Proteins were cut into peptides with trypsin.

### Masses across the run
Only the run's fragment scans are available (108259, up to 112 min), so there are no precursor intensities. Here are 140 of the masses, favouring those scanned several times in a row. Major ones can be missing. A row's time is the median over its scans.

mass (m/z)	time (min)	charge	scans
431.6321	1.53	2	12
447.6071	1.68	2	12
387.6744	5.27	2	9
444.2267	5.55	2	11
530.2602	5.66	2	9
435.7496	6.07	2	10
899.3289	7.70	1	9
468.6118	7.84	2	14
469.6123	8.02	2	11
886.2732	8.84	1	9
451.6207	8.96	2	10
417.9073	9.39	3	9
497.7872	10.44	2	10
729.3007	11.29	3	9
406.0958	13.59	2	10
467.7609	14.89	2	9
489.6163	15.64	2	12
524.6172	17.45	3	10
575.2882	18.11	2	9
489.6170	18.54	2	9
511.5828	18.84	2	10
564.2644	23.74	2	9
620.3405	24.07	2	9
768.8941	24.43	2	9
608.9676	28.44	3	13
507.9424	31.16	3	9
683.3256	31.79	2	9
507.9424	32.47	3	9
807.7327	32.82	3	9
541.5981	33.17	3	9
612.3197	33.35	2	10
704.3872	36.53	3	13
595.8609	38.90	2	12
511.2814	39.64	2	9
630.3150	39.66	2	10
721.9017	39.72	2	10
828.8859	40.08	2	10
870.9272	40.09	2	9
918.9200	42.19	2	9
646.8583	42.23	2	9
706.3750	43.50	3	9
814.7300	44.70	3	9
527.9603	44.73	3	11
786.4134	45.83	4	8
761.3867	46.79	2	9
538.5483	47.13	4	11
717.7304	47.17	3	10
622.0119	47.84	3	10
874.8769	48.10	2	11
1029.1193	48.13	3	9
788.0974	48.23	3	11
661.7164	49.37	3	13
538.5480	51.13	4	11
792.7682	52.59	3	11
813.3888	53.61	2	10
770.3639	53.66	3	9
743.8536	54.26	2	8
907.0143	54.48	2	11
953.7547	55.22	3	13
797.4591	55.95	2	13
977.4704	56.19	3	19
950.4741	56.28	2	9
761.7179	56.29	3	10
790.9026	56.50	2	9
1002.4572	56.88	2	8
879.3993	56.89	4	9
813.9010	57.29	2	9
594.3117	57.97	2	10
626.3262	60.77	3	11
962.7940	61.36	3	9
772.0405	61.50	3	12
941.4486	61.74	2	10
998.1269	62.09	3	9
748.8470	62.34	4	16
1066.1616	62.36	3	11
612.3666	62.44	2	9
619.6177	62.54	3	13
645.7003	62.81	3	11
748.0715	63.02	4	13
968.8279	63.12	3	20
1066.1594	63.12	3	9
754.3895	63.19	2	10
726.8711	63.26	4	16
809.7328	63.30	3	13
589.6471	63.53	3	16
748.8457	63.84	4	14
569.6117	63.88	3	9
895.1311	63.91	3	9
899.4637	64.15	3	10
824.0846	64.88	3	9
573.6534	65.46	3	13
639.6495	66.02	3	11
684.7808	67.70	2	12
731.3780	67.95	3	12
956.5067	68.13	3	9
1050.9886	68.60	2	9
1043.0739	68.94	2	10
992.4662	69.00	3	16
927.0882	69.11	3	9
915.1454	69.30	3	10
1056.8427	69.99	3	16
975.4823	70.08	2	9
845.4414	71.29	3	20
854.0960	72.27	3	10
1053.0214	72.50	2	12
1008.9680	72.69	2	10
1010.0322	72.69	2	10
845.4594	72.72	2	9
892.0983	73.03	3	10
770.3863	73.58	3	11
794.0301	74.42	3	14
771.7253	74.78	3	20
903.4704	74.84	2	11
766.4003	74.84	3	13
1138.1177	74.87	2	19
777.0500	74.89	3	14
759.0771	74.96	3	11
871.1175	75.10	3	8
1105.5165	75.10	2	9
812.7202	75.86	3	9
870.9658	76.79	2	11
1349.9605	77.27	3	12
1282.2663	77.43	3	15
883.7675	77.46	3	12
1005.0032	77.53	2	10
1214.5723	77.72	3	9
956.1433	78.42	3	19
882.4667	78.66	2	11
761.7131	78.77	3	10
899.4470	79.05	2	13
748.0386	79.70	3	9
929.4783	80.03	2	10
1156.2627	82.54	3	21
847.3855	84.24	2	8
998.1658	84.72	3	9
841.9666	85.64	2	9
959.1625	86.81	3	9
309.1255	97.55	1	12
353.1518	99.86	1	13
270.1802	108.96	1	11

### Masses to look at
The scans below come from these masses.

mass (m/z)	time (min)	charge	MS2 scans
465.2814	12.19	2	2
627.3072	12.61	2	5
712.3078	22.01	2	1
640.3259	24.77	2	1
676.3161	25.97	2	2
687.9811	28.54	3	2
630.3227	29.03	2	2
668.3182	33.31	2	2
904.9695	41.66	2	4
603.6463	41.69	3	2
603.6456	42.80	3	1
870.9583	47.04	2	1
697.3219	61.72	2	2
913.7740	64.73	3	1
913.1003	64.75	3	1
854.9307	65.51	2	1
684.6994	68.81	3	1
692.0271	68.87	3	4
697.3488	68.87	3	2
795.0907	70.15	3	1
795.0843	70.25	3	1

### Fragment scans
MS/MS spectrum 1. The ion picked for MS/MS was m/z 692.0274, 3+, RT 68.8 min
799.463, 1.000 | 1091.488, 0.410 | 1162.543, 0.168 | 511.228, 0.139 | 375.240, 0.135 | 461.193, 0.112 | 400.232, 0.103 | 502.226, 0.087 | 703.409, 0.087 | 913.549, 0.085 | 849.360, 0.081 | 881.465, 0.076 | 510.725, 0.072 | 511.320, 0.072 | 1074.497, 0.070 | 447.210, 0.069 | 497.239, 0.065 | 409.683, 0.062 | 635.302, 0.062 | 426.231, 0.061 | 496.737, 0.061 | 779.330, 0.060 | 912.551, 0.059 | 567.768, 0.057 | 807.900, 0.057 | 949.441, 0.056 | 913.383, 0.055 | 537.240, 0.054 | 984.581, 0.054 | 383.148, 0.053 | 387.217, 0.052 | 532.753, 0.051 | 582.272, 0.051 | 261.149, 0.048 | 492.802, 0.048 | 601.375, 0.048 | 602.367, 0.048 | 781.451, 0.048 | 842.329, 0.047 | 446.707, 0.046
Likeliest peptide: EALGEENVGVAALPTINIGGK + a sodium ion in place of a proton (+21.982 Da) (site open) (40%) / another sequence or form (60%)
Assigned peaks: y8 799.463, b11 1091.488, b12 1162.543, y8^2+ 400.232, y15-H2O^2+ 703.409, internal-PTIN 426.231, y9 912.551, y6 601.375, y8-H2O 781.451

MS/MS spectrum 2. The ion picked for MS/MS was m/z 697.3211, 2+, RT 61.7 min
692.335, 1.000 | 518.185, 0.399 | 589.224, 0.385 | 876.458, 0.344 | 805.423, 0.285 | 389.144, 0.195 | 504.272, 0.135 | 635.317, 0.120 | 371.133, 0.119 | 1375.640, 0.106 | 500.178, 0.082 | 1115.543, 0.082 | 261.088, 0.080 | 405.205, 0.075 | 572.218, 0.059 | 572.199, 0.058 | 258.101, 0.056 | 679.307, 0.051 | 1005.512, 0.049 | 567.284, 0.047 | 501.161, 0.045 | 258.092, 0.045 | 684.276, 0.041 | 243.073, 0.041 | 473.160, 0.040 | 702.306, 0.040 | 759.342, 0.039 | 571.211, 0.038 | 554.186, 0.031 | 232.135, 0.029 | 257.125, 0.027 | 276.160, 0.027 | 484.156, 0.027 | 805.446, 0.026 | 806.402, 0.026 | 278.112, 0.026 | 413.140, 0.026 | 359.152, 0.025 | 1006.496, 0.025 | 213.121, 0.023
Likeliest peptide: [+42.0106]-M[+15.9949]AQEALGMVETR (99%)
Assigned peaks: y6 692.335, b4 518.185, b5 589.224, y8 876.458, y7 805.423, b3 389.144, y4 504.272, y5 635.317, b3-H2O 371.133, b4-H2O 500.178, y10-H2O 1115.543, b2 261.088, y3 405.205, b5-NH3 572.199, y9 1005.512, y10^2+ 567.284, b4-NH3 501.161, b6 702.306, b7 759.342, b5-H2O 571.211, y2 276.160

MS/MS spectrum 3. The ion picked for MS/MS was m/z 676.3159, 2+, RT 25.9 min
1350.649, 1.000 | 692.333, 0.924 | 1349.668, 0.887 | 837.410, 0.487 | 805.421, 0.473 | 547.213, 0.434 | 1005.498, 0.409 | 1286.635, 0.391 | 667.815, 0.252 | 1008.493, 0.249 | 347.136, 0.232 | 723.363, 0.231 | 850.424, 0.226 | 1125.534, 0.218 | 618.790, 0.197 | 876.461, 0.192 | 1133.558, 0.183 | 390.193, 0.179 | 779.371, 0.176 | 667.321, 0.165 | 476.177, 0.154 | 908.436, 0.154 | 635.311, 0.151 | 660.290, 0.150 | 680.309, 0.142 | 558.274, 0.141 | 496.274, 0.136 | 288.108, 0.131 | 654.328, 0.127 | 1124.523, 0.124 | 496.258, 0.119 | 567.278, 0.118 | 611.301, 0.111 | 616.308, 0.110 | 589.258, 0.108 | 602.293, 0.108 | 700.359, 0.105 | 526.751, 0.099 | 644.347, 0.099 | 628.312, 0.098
Relative to scan 2, this peptide measures about 42.01 Da lighter. Shared peaks include scan 2's y5, y6, y7, y8, y9 and y10^2+. Shifted by that mass: that scan's b3 to 347.136, b4 to 476.177, b5 to 547.213, b6 to 660.290.
Likeliest peptide: M[+15.9949]AQEALGMVETR (99%)
Assigned peaks: y6 692.333, y7 805.421, b5 547.213, y9 1005.498, prec-NH3^2+ 667.815, b3 347.136, y8 876.461, y10 1133.558, prec-H2O^2+ 667.321, b4 476.177, y5 635.311, b6 660.290, y10-H2O^2+ 558.274, y10^2+ 567.278

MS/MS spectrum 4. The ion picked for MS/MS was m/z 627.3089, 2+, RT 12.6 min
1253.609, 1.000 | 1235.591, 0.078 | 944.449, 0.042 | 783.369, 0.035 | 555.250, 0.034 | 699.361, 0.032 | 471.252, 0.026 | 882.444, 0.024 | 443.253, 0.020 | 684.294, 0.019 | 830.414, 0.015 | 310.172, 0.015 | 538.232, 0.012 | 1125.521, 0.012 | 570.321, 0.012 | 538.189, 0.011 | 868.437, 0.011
Likeliest peptide: KGDAVVEMNYK (99%)
Assigned peaks: prec 1253.609, b9 944.449, y6 783.369, y4 555.250, b7 699.361, b5 471.252, y7 882.444, y5 684.294, b8 830.414, y2 310.172, y4-NH3 538.232, y10 1125.521, b6 570.321

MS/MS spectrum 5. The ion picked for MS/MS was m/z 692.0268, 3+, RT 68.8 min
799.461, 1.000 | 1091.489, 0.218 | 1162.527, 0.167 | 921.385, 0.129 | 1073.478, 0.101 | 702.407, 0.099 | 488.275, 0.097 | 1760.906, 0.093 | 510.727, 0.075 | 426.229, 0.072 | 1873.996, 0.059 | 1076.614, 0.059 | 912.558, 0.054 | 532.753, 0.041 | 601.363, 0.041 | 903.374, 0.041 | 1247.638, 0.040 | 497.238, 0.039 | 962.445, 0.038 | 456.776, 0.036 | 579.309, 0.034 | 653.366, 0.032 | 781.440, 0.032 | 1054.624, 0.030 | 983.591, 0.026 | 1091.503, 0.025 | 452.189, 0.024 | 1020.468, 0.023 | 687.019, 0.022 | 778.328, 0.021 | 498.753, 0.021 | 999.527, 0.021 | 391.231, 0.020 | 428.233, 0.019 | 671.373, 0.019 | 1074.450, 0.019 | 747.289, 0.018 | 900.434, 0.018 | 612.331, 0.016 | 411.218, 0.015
Likeliest peptide: EALGEENVGVAALPTINIGGK with a sodium ion in place of a proton (+21.982 Da) (unlocalised) (90%)
Assigned peaks: y8 799.461, b12 1162.527, b9 921.385, b11-H2O 1073.478, y7 702.407, y5 488.275, y18 1760.906, y19 1873.996, y9 912.558, y6 601.363, b9-H2O 903.374, y9^2+ 456.776, y8-H2O 781.440, y11 1054.624, y10 983.591, b11 1091.503, b10 1020.468, y8-H2O^2+ 391.231, b11-NH3 1074.450, b7-H2O 747.289

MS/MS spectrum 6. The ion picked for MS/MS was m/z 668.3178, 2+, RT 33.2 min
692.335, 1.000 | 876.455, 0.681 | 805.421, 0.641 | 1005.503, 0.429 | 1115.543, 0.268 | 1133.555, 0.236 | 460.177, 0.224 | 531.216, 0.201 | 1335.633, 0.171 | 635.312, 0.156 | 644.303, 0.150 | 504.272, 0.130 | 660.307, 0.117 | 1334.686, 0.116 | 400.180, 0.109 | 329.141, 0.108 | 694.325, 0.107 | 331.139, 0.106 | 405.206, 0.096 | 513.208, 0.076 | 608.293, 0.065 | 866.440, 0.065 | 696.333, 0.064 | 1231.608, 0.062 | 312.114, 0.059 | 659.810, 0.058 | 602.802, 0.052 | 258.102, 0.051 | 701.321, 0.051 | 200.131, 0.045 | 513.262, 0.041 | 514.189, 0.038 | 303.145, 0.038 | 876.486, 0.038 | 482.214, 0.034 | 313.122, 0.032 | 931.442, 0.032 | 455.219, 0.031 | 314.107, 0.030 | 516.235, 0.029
Against scan 3, the neutral mass is about 16.00 Da lighter. Shared peaks include scan 3's y5, y6, y7, y8, y9 and y10. Moved by the same mass: scan 3's b3 to 331.139, b4 to 460.177, b5 to 531.216, b6 to 644.303.
Likeliest peptide: MAQEALGMVETR (99%)
Assigned peaks: y6 692.335, y8 876.455, y7 805.421, y9 1005.503, y10-H2O 1115.543, y10 1133.555, b4 460.177, b5 531.216, prec 1335.633, y5 635.312, b6 644.303, y4 504.272, internal-AQEA 400.180, internal-AQE 329.141, b3 331.139, y3 405.206, b5-H2O 513.208, prec-NH3^2+ 659.810, y11^2+ 602.802, b7 701.321, b5-NH3 514.189, a3 303.145, b9 931.442

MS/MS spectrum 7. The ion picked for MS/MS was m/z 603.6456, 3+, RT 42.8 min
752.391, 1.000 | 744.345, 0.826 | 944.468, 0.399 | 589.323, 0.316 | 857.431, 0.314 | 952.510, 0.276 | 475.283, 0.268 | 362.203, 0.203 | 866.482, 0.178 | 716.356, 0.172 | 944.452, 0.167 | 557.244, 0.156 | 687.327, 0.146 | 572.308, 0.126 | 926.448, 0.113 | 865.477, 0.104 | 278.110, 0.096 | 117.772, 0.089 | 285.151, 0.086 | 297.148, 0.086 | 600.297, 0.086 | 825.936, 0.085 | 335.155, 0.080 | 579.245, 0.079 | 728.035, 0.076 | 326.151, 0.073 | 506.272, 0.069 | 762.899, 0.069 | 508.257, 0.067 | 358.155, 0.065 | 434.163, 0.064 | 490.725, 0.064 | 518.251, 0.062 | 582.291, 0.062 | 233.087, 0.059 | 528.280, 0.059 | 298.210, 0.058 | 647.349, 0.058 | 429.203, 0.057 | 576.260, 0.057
Likeliest peptide: KIEDNSGLSIYNLGTGK (50%) / KLEDNSGLSIYNLGTGK (50%)
Assigned peaks (top candidate): y7 752.391, b7 744.345, b9 944.468, y6 589.323, b8 857.431, y9 952.510, y5 475.283, y4 362.203, a7 716.356, b6 687.327, y6-NH3 572.308, b9-H2O 926.448, y8 865.477, b5 600.297, b5-H2O 582.291

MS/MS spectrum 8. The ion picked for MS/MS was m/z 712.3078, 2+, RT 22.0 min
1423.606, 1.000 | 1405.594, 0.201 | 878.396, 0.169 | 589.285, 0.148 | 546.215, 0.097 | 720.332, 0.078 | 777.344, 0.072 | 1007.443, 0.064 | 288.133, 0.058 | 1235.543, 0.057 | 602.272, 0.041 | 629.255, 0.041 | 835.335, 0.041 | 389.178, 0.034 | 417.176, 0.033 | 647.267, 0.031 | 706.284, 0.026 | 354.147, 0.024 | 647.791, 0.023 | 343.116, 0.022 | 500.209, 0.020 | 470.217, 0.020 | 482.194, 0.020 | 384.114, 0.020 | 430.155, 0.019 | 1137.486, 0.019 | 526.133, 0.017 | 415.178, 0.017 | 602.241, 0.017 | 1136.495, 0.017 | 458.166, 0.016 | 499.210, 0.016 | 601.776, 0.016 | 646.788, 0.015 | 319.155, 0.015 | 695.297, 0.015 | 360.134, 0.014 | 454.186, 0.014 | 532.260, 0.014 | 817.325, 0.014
Likeliest peptide: MGVEETGMGNVGDK (99%)
Assigned peaks: prec 1423.606, y9 878.396, y6 589.285, b5 546.215, y7 720.332, y8 777.344, y10 1007.443, b3 288.133, y12 1235.543, b6-H2O 629.255, b8 835.335, y8^2+ 389.178, b4 417.176, b6 647.267, internal-GVEE 415.178, y11 1136.495, y13^2+ 646.788, y3 319.155, internal-EET 360.134, y5 532.260, b8-H2O 817.325

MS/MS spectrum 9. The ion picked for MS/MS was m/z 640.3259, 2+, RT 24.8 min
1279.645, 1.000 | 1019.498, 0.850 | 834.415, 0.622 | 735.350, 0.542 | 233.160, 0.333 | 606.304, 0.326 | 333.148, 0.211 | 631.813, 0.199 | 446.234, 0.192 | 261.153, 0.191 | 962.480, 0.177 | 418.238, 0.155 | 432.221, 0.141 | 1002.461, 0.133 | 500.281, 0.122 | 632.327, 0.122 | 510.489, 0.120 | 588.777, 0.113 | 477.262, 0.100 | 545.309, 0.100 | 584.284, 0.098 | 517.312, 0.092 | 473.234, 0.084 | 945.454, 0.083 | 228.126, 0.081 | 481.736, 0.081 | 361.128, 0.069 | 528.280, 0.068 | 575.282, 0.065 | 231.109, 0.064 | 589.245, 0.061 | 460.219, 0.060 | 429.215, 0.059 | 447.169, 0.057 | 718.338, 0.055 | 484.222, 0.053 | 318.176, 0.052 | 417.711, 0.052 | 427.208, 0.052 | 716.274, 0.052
Likeliest peptide: LFGQVEEGSSVK (99%)
Assigned peaks: prec 1279.645, y10 1019.498, y8 834.415, y7 735.350, a2 233.160, y6 606.304, prec-NH3^2+ 631.813, b4 446.234, b2 261.153, y9 962.480, internal-FGQV 432.221, y10-NH3 1002.461, y5 477.262, b5 545.309, a5 517.312, y9-NH3^2+ 473.234, y9-NH3 945.454, y9^2+ 481.736, b5-NH3 528.280, y11-NH3^2+ 575.282, b4-NH3 429.215, y7-NH3 718.338, b3 318.176, y8^2+ 417.711

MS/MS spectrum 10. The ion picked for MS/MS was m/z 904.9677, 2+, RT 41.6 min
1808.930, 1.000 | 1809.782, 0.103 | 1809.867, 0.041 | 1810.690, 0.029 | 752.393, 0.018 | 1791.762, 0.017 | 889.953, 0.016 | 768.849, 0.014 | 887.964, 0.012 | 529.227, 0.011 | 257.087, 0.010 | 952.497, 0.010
Likeliest peptide: KIEDNSGLSIYNLGTGK (30%) / KLEDNSGLSIYNLGTGK (30%) / another sequence or form (40%)
Assigned peaks (top candidate): prec 1808.930, y7 752.393, y9 952.497

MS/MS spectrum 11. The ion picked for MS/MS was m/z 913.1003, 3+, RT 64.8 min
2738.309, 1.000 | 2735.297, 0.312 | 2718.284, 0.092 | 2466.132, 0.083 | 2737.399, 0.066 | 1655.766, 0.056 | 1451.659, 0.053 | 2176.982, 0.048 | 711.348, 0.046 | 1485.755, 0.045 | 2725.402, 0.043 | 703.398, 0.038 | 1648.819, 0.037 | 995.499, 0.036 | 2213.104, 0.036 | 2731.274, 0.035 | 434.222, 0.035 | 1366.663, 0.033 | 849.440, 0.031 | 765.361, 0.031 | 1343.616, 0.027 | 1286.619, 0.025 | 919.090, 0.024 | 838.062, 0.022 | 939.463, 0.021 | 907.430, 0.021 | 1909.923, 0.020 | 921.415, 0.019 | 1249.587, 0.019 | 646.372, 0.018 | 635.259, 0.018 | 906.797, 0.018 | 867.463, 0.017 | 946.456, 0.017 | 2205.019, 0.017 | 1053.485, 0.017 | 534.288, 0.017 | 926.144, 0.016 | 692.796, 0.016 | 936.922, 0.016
Likeliest peptide: ASLPSTDKYASSWGGFSEYGLVTDAK (90%)
Assigned peaks: y23 2466.132, b16 1655.766, b14 1451.659, y7 703.398, y9 995.499, y4 434.222, y8-NH3 849.440, y14^2+ 765.361, y12 1286.619, prec-NH3^3+ 907.430, y6 646.372, b9-NH3 946.456, b21 2205.019

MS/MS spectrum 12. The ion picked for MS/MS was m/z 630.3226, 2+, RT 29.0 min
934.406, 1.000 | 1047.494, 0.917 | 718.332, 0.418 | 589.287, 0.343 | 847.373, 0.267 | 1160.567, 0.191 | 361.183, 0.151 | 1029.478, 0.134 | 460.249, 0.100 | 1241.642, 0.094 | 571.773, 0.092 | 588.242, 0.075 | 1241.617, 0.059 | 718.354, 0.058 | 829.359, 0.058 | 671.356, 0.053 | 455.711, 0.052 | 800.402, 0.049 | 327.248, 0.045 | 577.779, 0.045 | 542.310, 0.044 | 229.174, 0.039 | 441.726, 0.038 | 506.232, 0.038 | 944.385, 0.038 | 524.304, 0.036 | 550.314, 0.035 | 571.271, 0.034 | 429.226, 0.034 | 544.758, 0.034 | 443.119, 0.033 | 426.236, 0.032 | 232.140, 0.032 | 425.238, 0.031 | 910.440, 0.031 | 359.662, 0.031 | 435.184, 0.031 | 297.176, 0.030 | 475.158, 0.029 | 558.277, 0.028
Likeliest peptide: VLLSEEEVDAR (99%)
Assigned peaks: y8 934.406, y9 1047.494, y6 718.332, y5 589.287, y7 847.373, y10 1160.567, y3 361.183, y9-H2O 1029.478, y4 460.249, y7-H2O 829.359, b6 671.356, b7 800.402, b5 542.310, b5-H2O 524.304, y5-H2O 571.271

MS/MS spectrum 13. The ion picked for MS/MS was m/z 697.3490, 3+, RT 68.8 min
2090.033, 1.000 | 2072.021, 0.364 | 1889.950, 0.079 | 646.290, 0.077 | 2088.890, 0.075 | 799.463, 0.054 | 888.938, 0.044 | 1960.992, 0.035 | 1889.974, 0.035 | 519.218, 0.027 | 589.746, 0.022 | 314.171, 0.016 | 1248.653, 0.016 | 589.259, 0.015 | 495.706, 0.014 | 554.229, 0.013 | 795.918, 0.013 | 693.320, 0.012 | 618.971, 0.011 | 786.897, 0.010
Likeliest peptide: EALGEENVGVAALPTINIGGK with a calcium ion in place of two protons (+37.947 Da) (unlocalised) (40%) / another sequence or form (60%)
Assigned peaks: prec 2090.033, y8 799.463, y18^2+ 888.938, y20 1960.992, y19 1889.974, b3 314.171, y16^2+ 795.918, y16-H2O^2+ 786.897

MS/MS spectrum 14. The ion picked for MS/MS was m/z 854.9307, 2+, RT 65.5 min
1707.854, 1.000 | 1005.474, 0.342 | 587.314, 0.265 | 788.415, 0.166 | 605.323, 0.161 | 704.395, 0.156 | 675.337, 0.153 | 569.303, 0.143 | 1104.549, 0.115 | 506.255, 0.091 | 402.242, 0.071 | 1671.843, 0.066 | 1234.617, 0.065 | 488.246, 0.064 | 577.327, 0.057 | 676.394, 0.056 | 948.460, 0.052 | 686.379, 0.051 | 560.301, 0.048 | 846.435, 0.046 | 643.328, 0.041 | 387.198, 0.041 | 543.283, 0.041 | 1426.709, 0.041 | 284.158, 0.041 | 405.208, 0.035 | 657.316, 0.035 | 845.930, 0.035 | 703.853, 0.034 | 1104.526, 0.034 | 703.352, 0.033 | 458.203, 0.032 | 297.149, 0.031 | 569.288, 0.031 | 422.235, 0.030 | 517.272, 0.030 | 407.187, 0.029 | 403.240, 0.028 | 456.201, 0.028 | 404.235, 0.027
Likeliest peptide: FGVTTVVGC[+57.0215]LGTDGIGR (99%)
Assigned peaks: y10 1005.474, b6-H2O 587.314, y8 788.415, b6 605.323, b7 704.395, y7 675.337, y11 1104.549, b5 506.255, y4 402.242, b5-H2O 488.246, a6 577.327, a7 676.394, y9 948.460, b7-H2O 686.379, prec-NH3^2+ 846.435, b4-H2O 387.198, b4 405.208, y7-H2O 657.316, prec-H2O^2+ 845.930, y14^2+ isotope 703.853, y14^2+ 703.352, y5 517.272

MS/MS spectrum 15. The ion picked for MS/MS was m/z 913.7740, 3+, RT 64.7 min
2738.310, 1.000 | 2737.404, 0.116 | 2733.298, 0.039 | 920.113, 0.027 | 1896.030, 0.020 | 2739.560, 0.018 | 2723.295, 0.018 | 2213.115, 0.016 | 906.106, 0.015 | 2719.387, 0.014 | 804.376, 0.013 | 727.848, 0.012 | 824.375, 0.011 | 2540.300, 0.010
Likeliest peptide: no peptide assigned

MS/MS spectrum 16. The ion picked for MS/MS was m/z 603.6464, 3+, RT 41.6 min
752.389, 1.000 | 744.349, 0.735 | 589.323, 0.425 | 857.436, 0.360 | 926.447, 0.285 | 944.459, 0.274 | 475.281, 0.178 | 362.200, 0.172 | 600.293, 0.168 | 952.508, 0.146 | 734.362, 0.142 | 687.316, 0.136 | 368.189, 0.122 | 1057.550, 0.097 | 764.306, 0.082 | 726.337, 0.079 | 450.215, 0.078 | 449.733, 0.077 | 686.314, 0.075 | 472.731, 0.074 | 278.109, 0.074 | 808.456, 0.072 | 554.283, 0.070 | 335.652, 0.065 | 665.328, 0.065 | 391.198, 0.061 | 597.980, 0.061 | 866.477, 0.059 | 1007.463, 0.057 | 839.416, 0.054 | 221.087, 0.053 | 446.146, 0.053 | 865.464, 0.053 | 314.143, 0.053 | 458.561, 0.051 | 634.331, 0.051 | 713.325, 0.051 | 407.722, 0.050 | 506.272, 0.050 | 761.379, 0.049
Likeliest peptide: KIEDNSGLSIYNLGTGK (50%) / KLEDNSGLSIYNLGTGK (50%)
Assigned peaks (top candidate): y7 752.389, b7 744.349, y6 589.323, b8 857.436, b9-H2O 926.447, b9 944.459, y5 475.281, y4 362.200, b5 600.293, y9 952.508, y7-H2O 734.362, b6 687.316, y7-NH3^2+ 368.189, b10 1057.550, b7-H2O 726.337, b9^2+ 472.731, internal-YN 278.109, b6-NH3^2+ 335.652, prec-NH3^3+ 597.980, b8-H2O 839.416, internal-EDNS 446.146, y8 865.464

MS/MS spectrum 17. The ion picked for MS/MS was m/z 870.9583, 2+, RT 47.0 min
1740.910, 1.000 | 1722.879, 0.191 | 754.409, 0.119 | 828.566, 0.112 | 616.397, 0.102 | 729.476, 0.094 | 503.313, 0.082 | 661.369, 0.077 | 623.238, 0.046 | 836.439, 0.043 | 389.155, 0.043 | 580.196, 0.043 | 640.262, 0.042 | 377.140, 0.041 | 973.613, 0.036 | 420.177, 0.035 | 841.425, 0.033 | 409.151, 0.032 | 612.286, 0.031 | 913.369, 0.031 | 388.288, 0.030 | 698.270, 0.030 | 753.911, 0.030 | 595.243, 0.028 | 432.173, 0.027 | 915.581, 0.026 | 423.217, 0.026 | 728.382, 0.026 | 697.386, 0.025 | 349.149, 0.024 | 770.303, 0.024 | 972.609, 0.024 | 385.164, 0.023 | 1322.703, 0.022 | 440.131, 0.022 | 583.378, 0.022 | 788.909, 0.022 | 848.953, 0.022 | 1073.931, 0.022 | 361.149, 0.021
Likeliest peptide: AYNAGYEGSVIIDKLK (99%)
Assigned peaks: prec 1740.910, y7 828.566, y5 616.397, y6 729.476, y4 503.313, y12^2+ 661.369, b6-NH3 623.238, b6 640.262, b9 913.369, y3 388.288, y14^2+ 753.911, y8 915.581, b3 349.149, y9 972.609, b15-H2O^2+ 788.909

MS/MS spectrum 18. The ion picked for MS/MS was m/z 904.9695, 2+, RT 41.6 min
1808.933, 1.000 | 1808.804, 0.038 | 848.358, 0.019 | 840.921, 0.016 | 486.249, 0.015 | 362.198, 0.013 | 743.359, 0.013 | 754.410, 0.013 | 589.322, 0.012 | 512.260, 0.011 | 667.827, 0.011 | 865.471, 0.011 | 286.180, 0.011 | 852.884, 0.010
Likeliest peptide: KIEDNSGLSIYNLGTGK (45%) / KLEDNSGLSIYNLGTGK (45%)
Assigned peaks (top candidate): y16^2+ 840.921, b4 486.249, y4 362.198, y6 589.322, b12^2+ 667.827, y8 865.471

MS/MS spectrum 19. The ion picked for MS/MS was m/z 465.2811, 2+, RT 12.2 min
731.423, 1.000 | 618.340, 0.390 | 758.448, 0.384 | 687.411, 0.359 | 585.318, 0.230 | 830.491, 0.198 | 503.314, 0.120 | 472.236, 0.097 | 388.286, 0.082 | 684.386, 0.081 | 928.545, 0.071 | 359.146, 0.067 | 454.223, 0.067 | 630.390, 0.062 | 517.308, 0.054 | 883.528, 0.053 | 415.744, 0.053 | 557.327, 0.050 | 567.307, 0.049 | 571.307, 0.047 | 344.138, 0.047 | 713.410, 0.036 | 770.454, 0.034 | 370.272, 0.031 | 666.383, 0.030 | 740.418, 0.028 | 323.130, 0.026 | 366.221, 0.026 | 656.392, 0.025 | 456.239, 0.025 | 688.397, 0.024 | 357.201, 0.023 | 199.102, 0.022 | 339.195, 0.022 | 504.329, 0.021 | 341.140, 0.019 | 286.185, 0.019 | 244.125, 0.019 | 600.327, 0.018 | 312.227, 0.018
Likeliest peptide: VVIDDKLK (99%)
Assigned peaks: y6 731.423, y5 618.340, y7 830.491, y4 503.314, internal-IDDK 472.236, y3 388.286, y7^2+ 415.744, y6-H2O 713.410, internal-DK 244.125, y5-H2O 600.327, b3 312.227

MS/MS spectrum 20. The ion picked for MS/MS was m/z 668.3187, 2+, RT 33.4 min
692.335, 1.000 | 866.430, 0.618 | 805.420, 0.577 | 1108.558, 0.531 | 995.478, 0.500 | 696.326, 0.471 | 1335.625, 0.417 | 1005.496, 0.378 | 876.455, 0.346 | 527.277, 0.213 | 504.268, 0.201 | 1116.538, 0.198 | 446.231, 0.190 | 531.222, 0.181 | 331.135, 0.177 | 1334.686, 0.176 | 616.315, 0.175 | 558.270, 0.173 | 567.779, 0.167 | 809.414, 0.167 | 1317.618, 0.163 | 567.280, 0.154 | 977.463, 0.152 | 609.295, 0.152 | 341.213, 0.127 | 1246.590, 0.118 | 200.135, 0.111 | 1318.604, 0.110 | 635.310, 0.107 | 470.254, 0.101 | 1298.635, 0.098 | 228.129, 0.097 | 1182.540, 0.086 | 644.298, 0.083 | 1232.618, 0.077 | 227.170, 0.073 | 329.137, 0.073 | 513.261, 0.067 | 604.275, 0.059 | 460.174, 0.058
Same precursor as scan 6 and at about the same time. Shared peaks include that scan's b5, b6, y4, y5, y6, y7, y8 and y9.
Likeliest peptide: MAQEALGMVETR (99%)
Assigned peaks: y6 692.335, y7 805.420, prec 1335.625, y9 1005.496, y8 876.455, y4 504.268, y10-NH3 1116.538, b5 531.222, b3 331.135, y10-H2O^2+ 558.270, y10^2+ isotope 567.779, y10^2+ 567.280, y5 635.310, b6 644.298, b4 460.174

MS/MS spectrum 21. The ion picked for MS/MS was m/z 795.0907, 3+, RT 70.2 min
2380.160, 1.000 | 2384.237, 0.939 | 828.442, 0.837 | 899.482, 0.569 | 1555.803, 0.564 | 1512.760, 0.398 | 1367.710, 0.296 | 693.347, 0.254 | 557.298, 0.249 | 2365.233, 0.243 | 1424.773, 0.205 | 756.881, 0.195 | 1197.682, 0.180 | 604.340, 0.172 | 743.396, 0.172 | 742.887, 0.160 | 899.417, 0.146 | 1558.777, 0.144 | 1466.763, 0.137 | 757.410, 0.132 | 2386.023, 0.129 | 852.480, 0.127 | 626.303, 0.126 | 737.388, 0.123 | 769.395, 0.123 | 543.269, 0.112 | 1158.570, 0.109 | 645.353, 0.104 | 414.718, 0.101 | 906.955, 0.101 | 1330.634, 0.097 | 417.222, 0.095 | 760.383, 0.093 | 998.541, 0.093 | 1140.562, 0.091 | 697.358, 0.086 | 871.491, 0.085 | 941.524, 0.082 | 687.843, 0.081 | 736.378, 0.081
Likeliest peptide: EGKDLTIIANGLC[+57.0215]VAPALEAAEK (90%)
Assigned peaks: y8 828.442, y9 899.482, b15 1555.803, b13-H2O 1367.710, b13^2+ 693.347, b12-H2O^2+ 604.340, b14^2+ 742.887, b14-H2O 1466.763, b7 757.410, b8-H2O 852.480, b6-H2O 626.303, b15-H2O^2+ 769.395, b5 543.269, y11 1158.570, y8^2+ 414.718, y10 998.541, y11-H2O 1140.562, b9 941.524

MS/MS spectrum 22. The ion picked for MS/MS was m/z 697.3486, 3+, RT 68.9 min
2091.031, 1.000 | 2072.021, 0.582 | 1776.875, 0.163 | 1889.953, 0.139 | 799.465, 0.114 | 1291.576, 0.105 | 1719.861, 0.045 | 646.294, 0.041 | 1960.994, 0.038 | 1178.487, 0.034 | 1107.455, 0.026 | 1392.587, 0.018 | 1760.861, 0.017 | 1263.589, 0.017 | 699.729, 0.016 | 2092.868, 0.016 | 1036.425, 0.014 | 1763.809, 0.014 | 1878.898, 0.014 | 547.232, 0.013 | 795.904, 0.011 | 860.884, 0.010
Likeliest peptide: EALGEENVGVAALPTINIGGK plus a calcium ion in place of two protons (+37.947 Da), site not determined (40%) / another sequence or form (60%)
Assigned peaks: y18 1776.875, y19 1889.953, y8 799.465, b13 1291.576, y17 1719.861, y20 1960.994, b12 1178.487, b11 1107.455, a13 1263.589, b10 1036.425, y16^2+ 795.904

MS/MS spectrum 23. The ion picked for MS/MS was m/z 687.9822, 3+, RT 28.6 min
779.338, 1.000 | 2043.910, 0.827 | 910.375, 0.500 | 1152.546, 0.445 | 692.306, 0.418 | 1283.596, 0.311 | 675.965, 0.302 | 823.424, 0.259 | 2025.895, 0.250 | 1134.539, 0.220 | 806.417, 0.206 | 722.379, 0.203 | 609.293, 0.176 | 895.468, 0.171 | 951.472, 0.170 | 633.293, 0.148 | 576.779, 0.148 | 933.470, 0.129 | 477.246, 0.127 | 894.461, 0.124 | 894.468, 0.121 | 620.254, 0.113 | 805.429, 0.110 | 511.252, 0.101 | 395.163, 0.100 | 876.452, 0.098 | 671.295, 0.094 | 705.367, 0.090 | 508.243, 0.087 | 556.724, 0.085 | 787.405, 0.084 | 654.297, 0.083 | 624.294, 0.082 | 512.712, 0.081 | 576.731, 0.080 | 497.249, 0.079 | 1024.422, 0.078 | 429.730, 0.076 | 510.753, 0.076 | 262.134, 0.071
Likeliest peptide: EQHITITAGSNMSDSDIDK (99%)
Assigned peaks: y7 779.338, y8 910.375, b11 1152.546, y6 692.306, b12 1283.596, b7 823.424, b11-H2O 1134.539, b6 722.379, b5 609.293, b9 951.472, b12-H2O^2+ 633.293, b11^2+ 576.779, b9-H2O 933.470, b8 894.468, y12^2+ 620.254, b7-H2O 805.429, b10-NH3^2+ 511.252, b3 395.163, b8-H2O 876.452, b4 508.243, y9^2+ 512.712, y9 1024.422, b10-H2O^2+ 510.753, y2 262.134

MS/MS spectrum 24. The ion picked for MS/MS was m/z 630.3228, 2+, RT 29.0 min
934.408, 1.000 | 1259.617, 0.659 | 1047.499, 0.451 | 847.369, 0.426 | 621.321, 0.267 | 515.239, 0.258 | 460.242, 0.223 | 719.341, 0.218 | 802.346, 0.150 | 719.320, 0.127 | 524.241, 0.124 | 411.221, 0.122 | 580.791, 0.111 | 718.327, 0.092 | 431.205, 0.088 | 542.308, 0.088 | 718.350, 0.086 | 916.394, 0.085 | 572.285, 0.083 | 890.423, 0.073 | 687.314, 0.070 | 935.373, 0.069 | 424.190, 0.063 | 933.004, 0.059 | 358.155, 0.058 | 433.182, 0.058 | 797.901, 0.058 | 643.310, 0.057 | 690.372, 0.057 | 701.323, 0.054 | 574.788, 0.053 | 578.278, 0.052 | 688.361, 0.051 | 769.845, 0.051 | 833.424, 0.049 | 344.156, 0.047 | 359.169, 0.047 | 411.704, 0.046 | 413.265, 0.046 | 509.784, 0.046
The same precursor as scan 12 and at about the same time. Recurring here: scan 12's b5, y4, y6, y7, y8 and y9.
Likeliest peptide: VLLSEEEVDAR (99%)
Assigned peaks: y8 934.408, y9 1047.499, y7 847.369, prec-H2O^2+ 621.321, y9-H2O^2+ 515.239, y4 460.242, y9^2+ 524.241, y10^2+ 580.791, y6 718.327, b5 542.308, y8-H2O 916.394, y10-NH3^2+ 572.285, y7^2+ 424.190, internal-EEV 358.155, y6-NH3 701.323, y3-NH3 344.156, b4 413.265

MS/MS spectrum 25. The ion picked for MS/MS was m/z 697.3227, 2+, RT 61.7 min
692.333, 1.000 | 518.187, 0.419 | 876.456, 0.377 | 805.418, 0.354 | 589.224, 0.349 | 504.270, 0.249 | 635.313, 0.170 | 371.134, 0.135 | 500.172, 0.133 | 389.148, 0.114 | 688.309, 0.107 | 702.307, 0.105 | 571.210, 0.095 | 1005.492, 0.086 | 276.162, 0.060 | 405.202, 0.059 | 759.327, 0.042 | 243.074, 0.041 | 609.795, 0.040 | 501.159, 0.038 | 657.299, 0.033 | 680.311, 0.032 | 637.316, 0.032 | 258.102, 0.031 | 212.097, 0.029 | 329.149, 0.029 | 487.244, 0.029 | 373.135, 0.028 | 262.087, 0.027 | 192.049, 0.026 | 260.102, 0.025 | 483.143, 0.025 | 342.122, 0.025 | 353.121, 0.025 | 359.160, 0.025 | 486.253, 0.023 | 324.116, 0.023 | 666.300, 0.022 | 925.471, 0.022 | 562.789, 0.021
The same precursor as scan 2 and at about the same time. Shared peaks include that scan's y2, y3, y4, y5, y6, y7, y8 and y9.
Likeliest peptide: [+42.0106]-M[+15.9949]AQEALGMVETR (99%)
Assigned peaks: y6 692.333, b4 518.187, y8 876.456, y7 805.418, b5 589.224, y4 504.270, y5 635.313, b3-H2O 371.134, b4-H2O 500.172, b3 389.148, prec-H2O^2+ 688.309, b6 702.307, b5-H2O 571.210, y9 1005.492, y2 276.162, y3 405.202, b7 759.327, b2-H2O 243.074, b4-NH3 501.159, y4-NH3 487.244

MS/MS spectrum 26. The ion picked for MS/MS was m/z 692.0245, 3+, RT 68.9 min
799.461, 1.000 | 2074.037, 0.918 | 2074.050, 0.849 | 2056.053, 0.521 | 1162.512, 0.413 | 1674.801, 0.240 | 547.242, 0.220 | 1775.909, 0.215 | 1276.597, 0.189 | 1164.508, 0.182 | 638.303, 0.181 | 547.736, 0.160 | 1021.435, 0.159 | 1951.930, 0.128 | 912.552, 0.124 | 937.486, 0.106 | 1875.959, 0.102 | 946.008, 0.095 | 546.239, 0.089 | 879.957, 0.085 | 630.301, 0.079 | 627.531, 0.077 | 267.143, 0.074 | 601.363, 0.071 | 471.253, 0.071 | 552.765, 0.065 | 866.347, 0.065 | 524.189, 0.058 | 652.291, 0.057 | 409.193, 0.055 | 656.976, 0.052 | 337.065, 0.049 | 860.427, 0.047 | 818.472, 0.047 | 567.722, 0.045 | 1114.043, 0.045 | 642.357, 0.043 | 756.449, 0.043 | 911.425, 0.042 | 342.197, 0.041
Likeliest peptide: EALGEENVGVAALPTINIGGK with a sodium ion in place of a proton (+21.982 Da); the site is not settled (40%) / another sequence or form (60%)
Assigned peaks: y8 799.461, prec 2074.050, b12 1162.512, y9 912.552, y19^2+ 937.486, y6 601.363, y5-NH3 471.253

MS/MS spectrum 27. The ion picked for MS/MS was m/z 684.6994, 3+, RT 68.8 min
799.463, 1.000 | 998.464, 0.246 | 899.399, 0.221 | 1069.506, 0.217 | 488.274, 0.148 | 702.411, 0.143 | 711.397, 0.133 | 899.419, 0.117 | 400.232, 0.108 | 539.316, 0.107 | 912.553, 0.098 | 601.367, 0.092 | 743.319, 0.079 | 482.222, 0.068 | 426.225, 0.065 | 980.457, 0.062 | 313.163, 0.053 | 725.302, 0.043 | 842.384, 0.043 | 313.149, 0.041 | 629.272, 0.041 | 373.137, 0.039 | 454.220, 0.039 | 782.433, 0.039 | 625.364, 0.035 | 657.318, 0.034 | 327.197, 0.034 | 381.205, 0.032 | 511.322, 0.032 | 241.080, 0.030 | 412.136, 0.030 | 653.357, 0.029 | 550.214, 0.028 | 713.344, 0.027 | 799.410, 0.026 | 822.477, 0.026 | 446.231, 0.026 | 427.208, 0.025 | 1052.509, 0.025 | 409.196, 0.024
Against scan 5, the neutral mass is about 21.98 Da lighter. Shared peaks include that scan's y5, y6, y7, y8 and y9. Moved by the same mass: scan 5's b9 to 899.419, b10 to 998.464, b11 to 1069.506.
Likeliest peptide: EALGEENVGVAALPTINIGGK (99%)
Assigned peaks: y8 799.463, b10 998.464, b11 1069.506, y5 488.274, y7 702.411, b9 899.419, y8^2+ 400.232, internal-PTINI 539.316, y9 912.553, y6 601.367, b7 743.319, b5-H2O 482.222, b10-H2O 980.457, b7-H2O 725.302, b8 842.384, b6 629.272, y8-NH3 782.433, b11-NH3 1052.509

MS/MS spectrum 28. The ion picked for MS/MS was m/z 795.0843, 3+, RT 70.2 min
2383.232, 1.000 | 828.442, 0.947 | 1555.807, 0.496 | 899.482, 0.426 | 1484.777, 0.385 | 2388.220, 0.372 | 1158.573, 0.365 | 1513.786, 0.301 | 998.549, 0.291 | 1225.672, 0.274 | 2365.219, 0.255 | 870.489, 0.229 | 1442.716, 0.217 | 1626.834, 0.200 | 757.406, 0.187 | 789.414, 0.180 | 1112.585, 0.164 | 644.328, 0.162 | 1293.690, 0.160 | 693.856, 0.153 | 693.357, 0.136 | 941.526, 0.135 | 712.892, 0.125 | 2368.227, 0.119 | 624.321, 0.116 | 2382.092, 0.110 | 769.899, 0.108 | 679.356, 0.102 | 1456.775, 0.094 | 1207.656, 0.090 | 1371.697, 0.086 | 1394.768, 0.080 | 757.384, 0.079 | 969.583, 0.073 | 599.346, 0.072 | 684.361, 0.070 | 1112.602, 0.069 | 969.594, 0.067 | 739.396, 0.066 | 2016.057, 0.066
Same precursor as scan 21 and at about the same time. Shared peaks include that scan's b7, b9, b13^2+, b15, y8, y9, y10 and y11.
Likeliest peptide: EGKDLTIIANGLC[+57.0215]VAPALEAAEK (90%)
Assigned peaks: prec 2383.232, y8 828.442, b15 1555.807, y9 899.482, b14 1484.777, y11 1158.573, y10 998.549, b12 1225.672, b8 870.489, y14 1442.716, y16 1626.834, b7 757.406, prec-NH3^3+ 789.414, b6 644.328, b13^2+ isotope 693.856, b13^2+ 693.357, b9 941.526, b15-NH3^2+ 769.899, a14 1456.775, b12-H2O 1207.656, y15^2+ 757.384, b11 1112.602, b7-H2O 739.396

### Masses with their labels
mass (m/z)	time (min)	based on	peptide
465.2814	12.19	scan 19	VVIDDKLK
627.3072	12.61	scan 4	KGDAVVEMNYK
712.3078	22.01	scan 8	MGVEETGMGNVGDK
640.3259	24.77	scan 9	LFGQVEEGSSVK
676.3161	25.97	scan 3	M[+15.9949]AQEALGMVETR
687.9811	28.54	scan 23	EQHITITAGSNMSDSDIDK
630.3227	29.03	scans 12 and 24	VLLSEEEVDAR
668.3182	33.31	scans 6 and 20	MAQEALGMVETR
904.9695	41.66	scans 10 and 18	KIEDNSGLSIYNLGTGK (I or L uncertain)
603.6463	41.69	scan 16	KIEDNSGLSIYNLGTGK (I or L uncertain)
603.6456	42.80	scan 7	KIEDNSGLSIYNLGTGK (I or L uncertain)
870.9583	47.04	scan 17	AYNAGYEGSVIIDKLK
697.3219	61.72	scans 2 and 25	[+42.0106]-M[+15.9949]AQEALGMVETR
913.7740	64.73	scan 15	no label
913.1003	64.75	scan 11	ASLPSTDKYASSWGGFSEYGLVTDAK
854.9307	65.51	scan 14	FGVTTVVGC[+57.0215]LGTDGIGR
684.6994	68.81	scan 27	EALGEENVGVAALPTINIGGK
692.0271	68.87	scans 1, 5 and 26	EALGEENVGVAALPTINIGGK with a sodium ion in place of a proton (+21.982 Da) (unlocalised)
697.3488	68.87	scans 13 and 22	EALGEENVGVAALPTINIGGK and a calcium ion in place of two protons (+37.947 Da), position not fixed by the fragments (only a guess)
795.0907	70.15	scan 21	EGKDLTIIANGLC[+57.0215]VAPALEAAEK
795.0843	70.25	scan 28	EGKDLTIIANGLC[+57.0215]VAPALEAAEK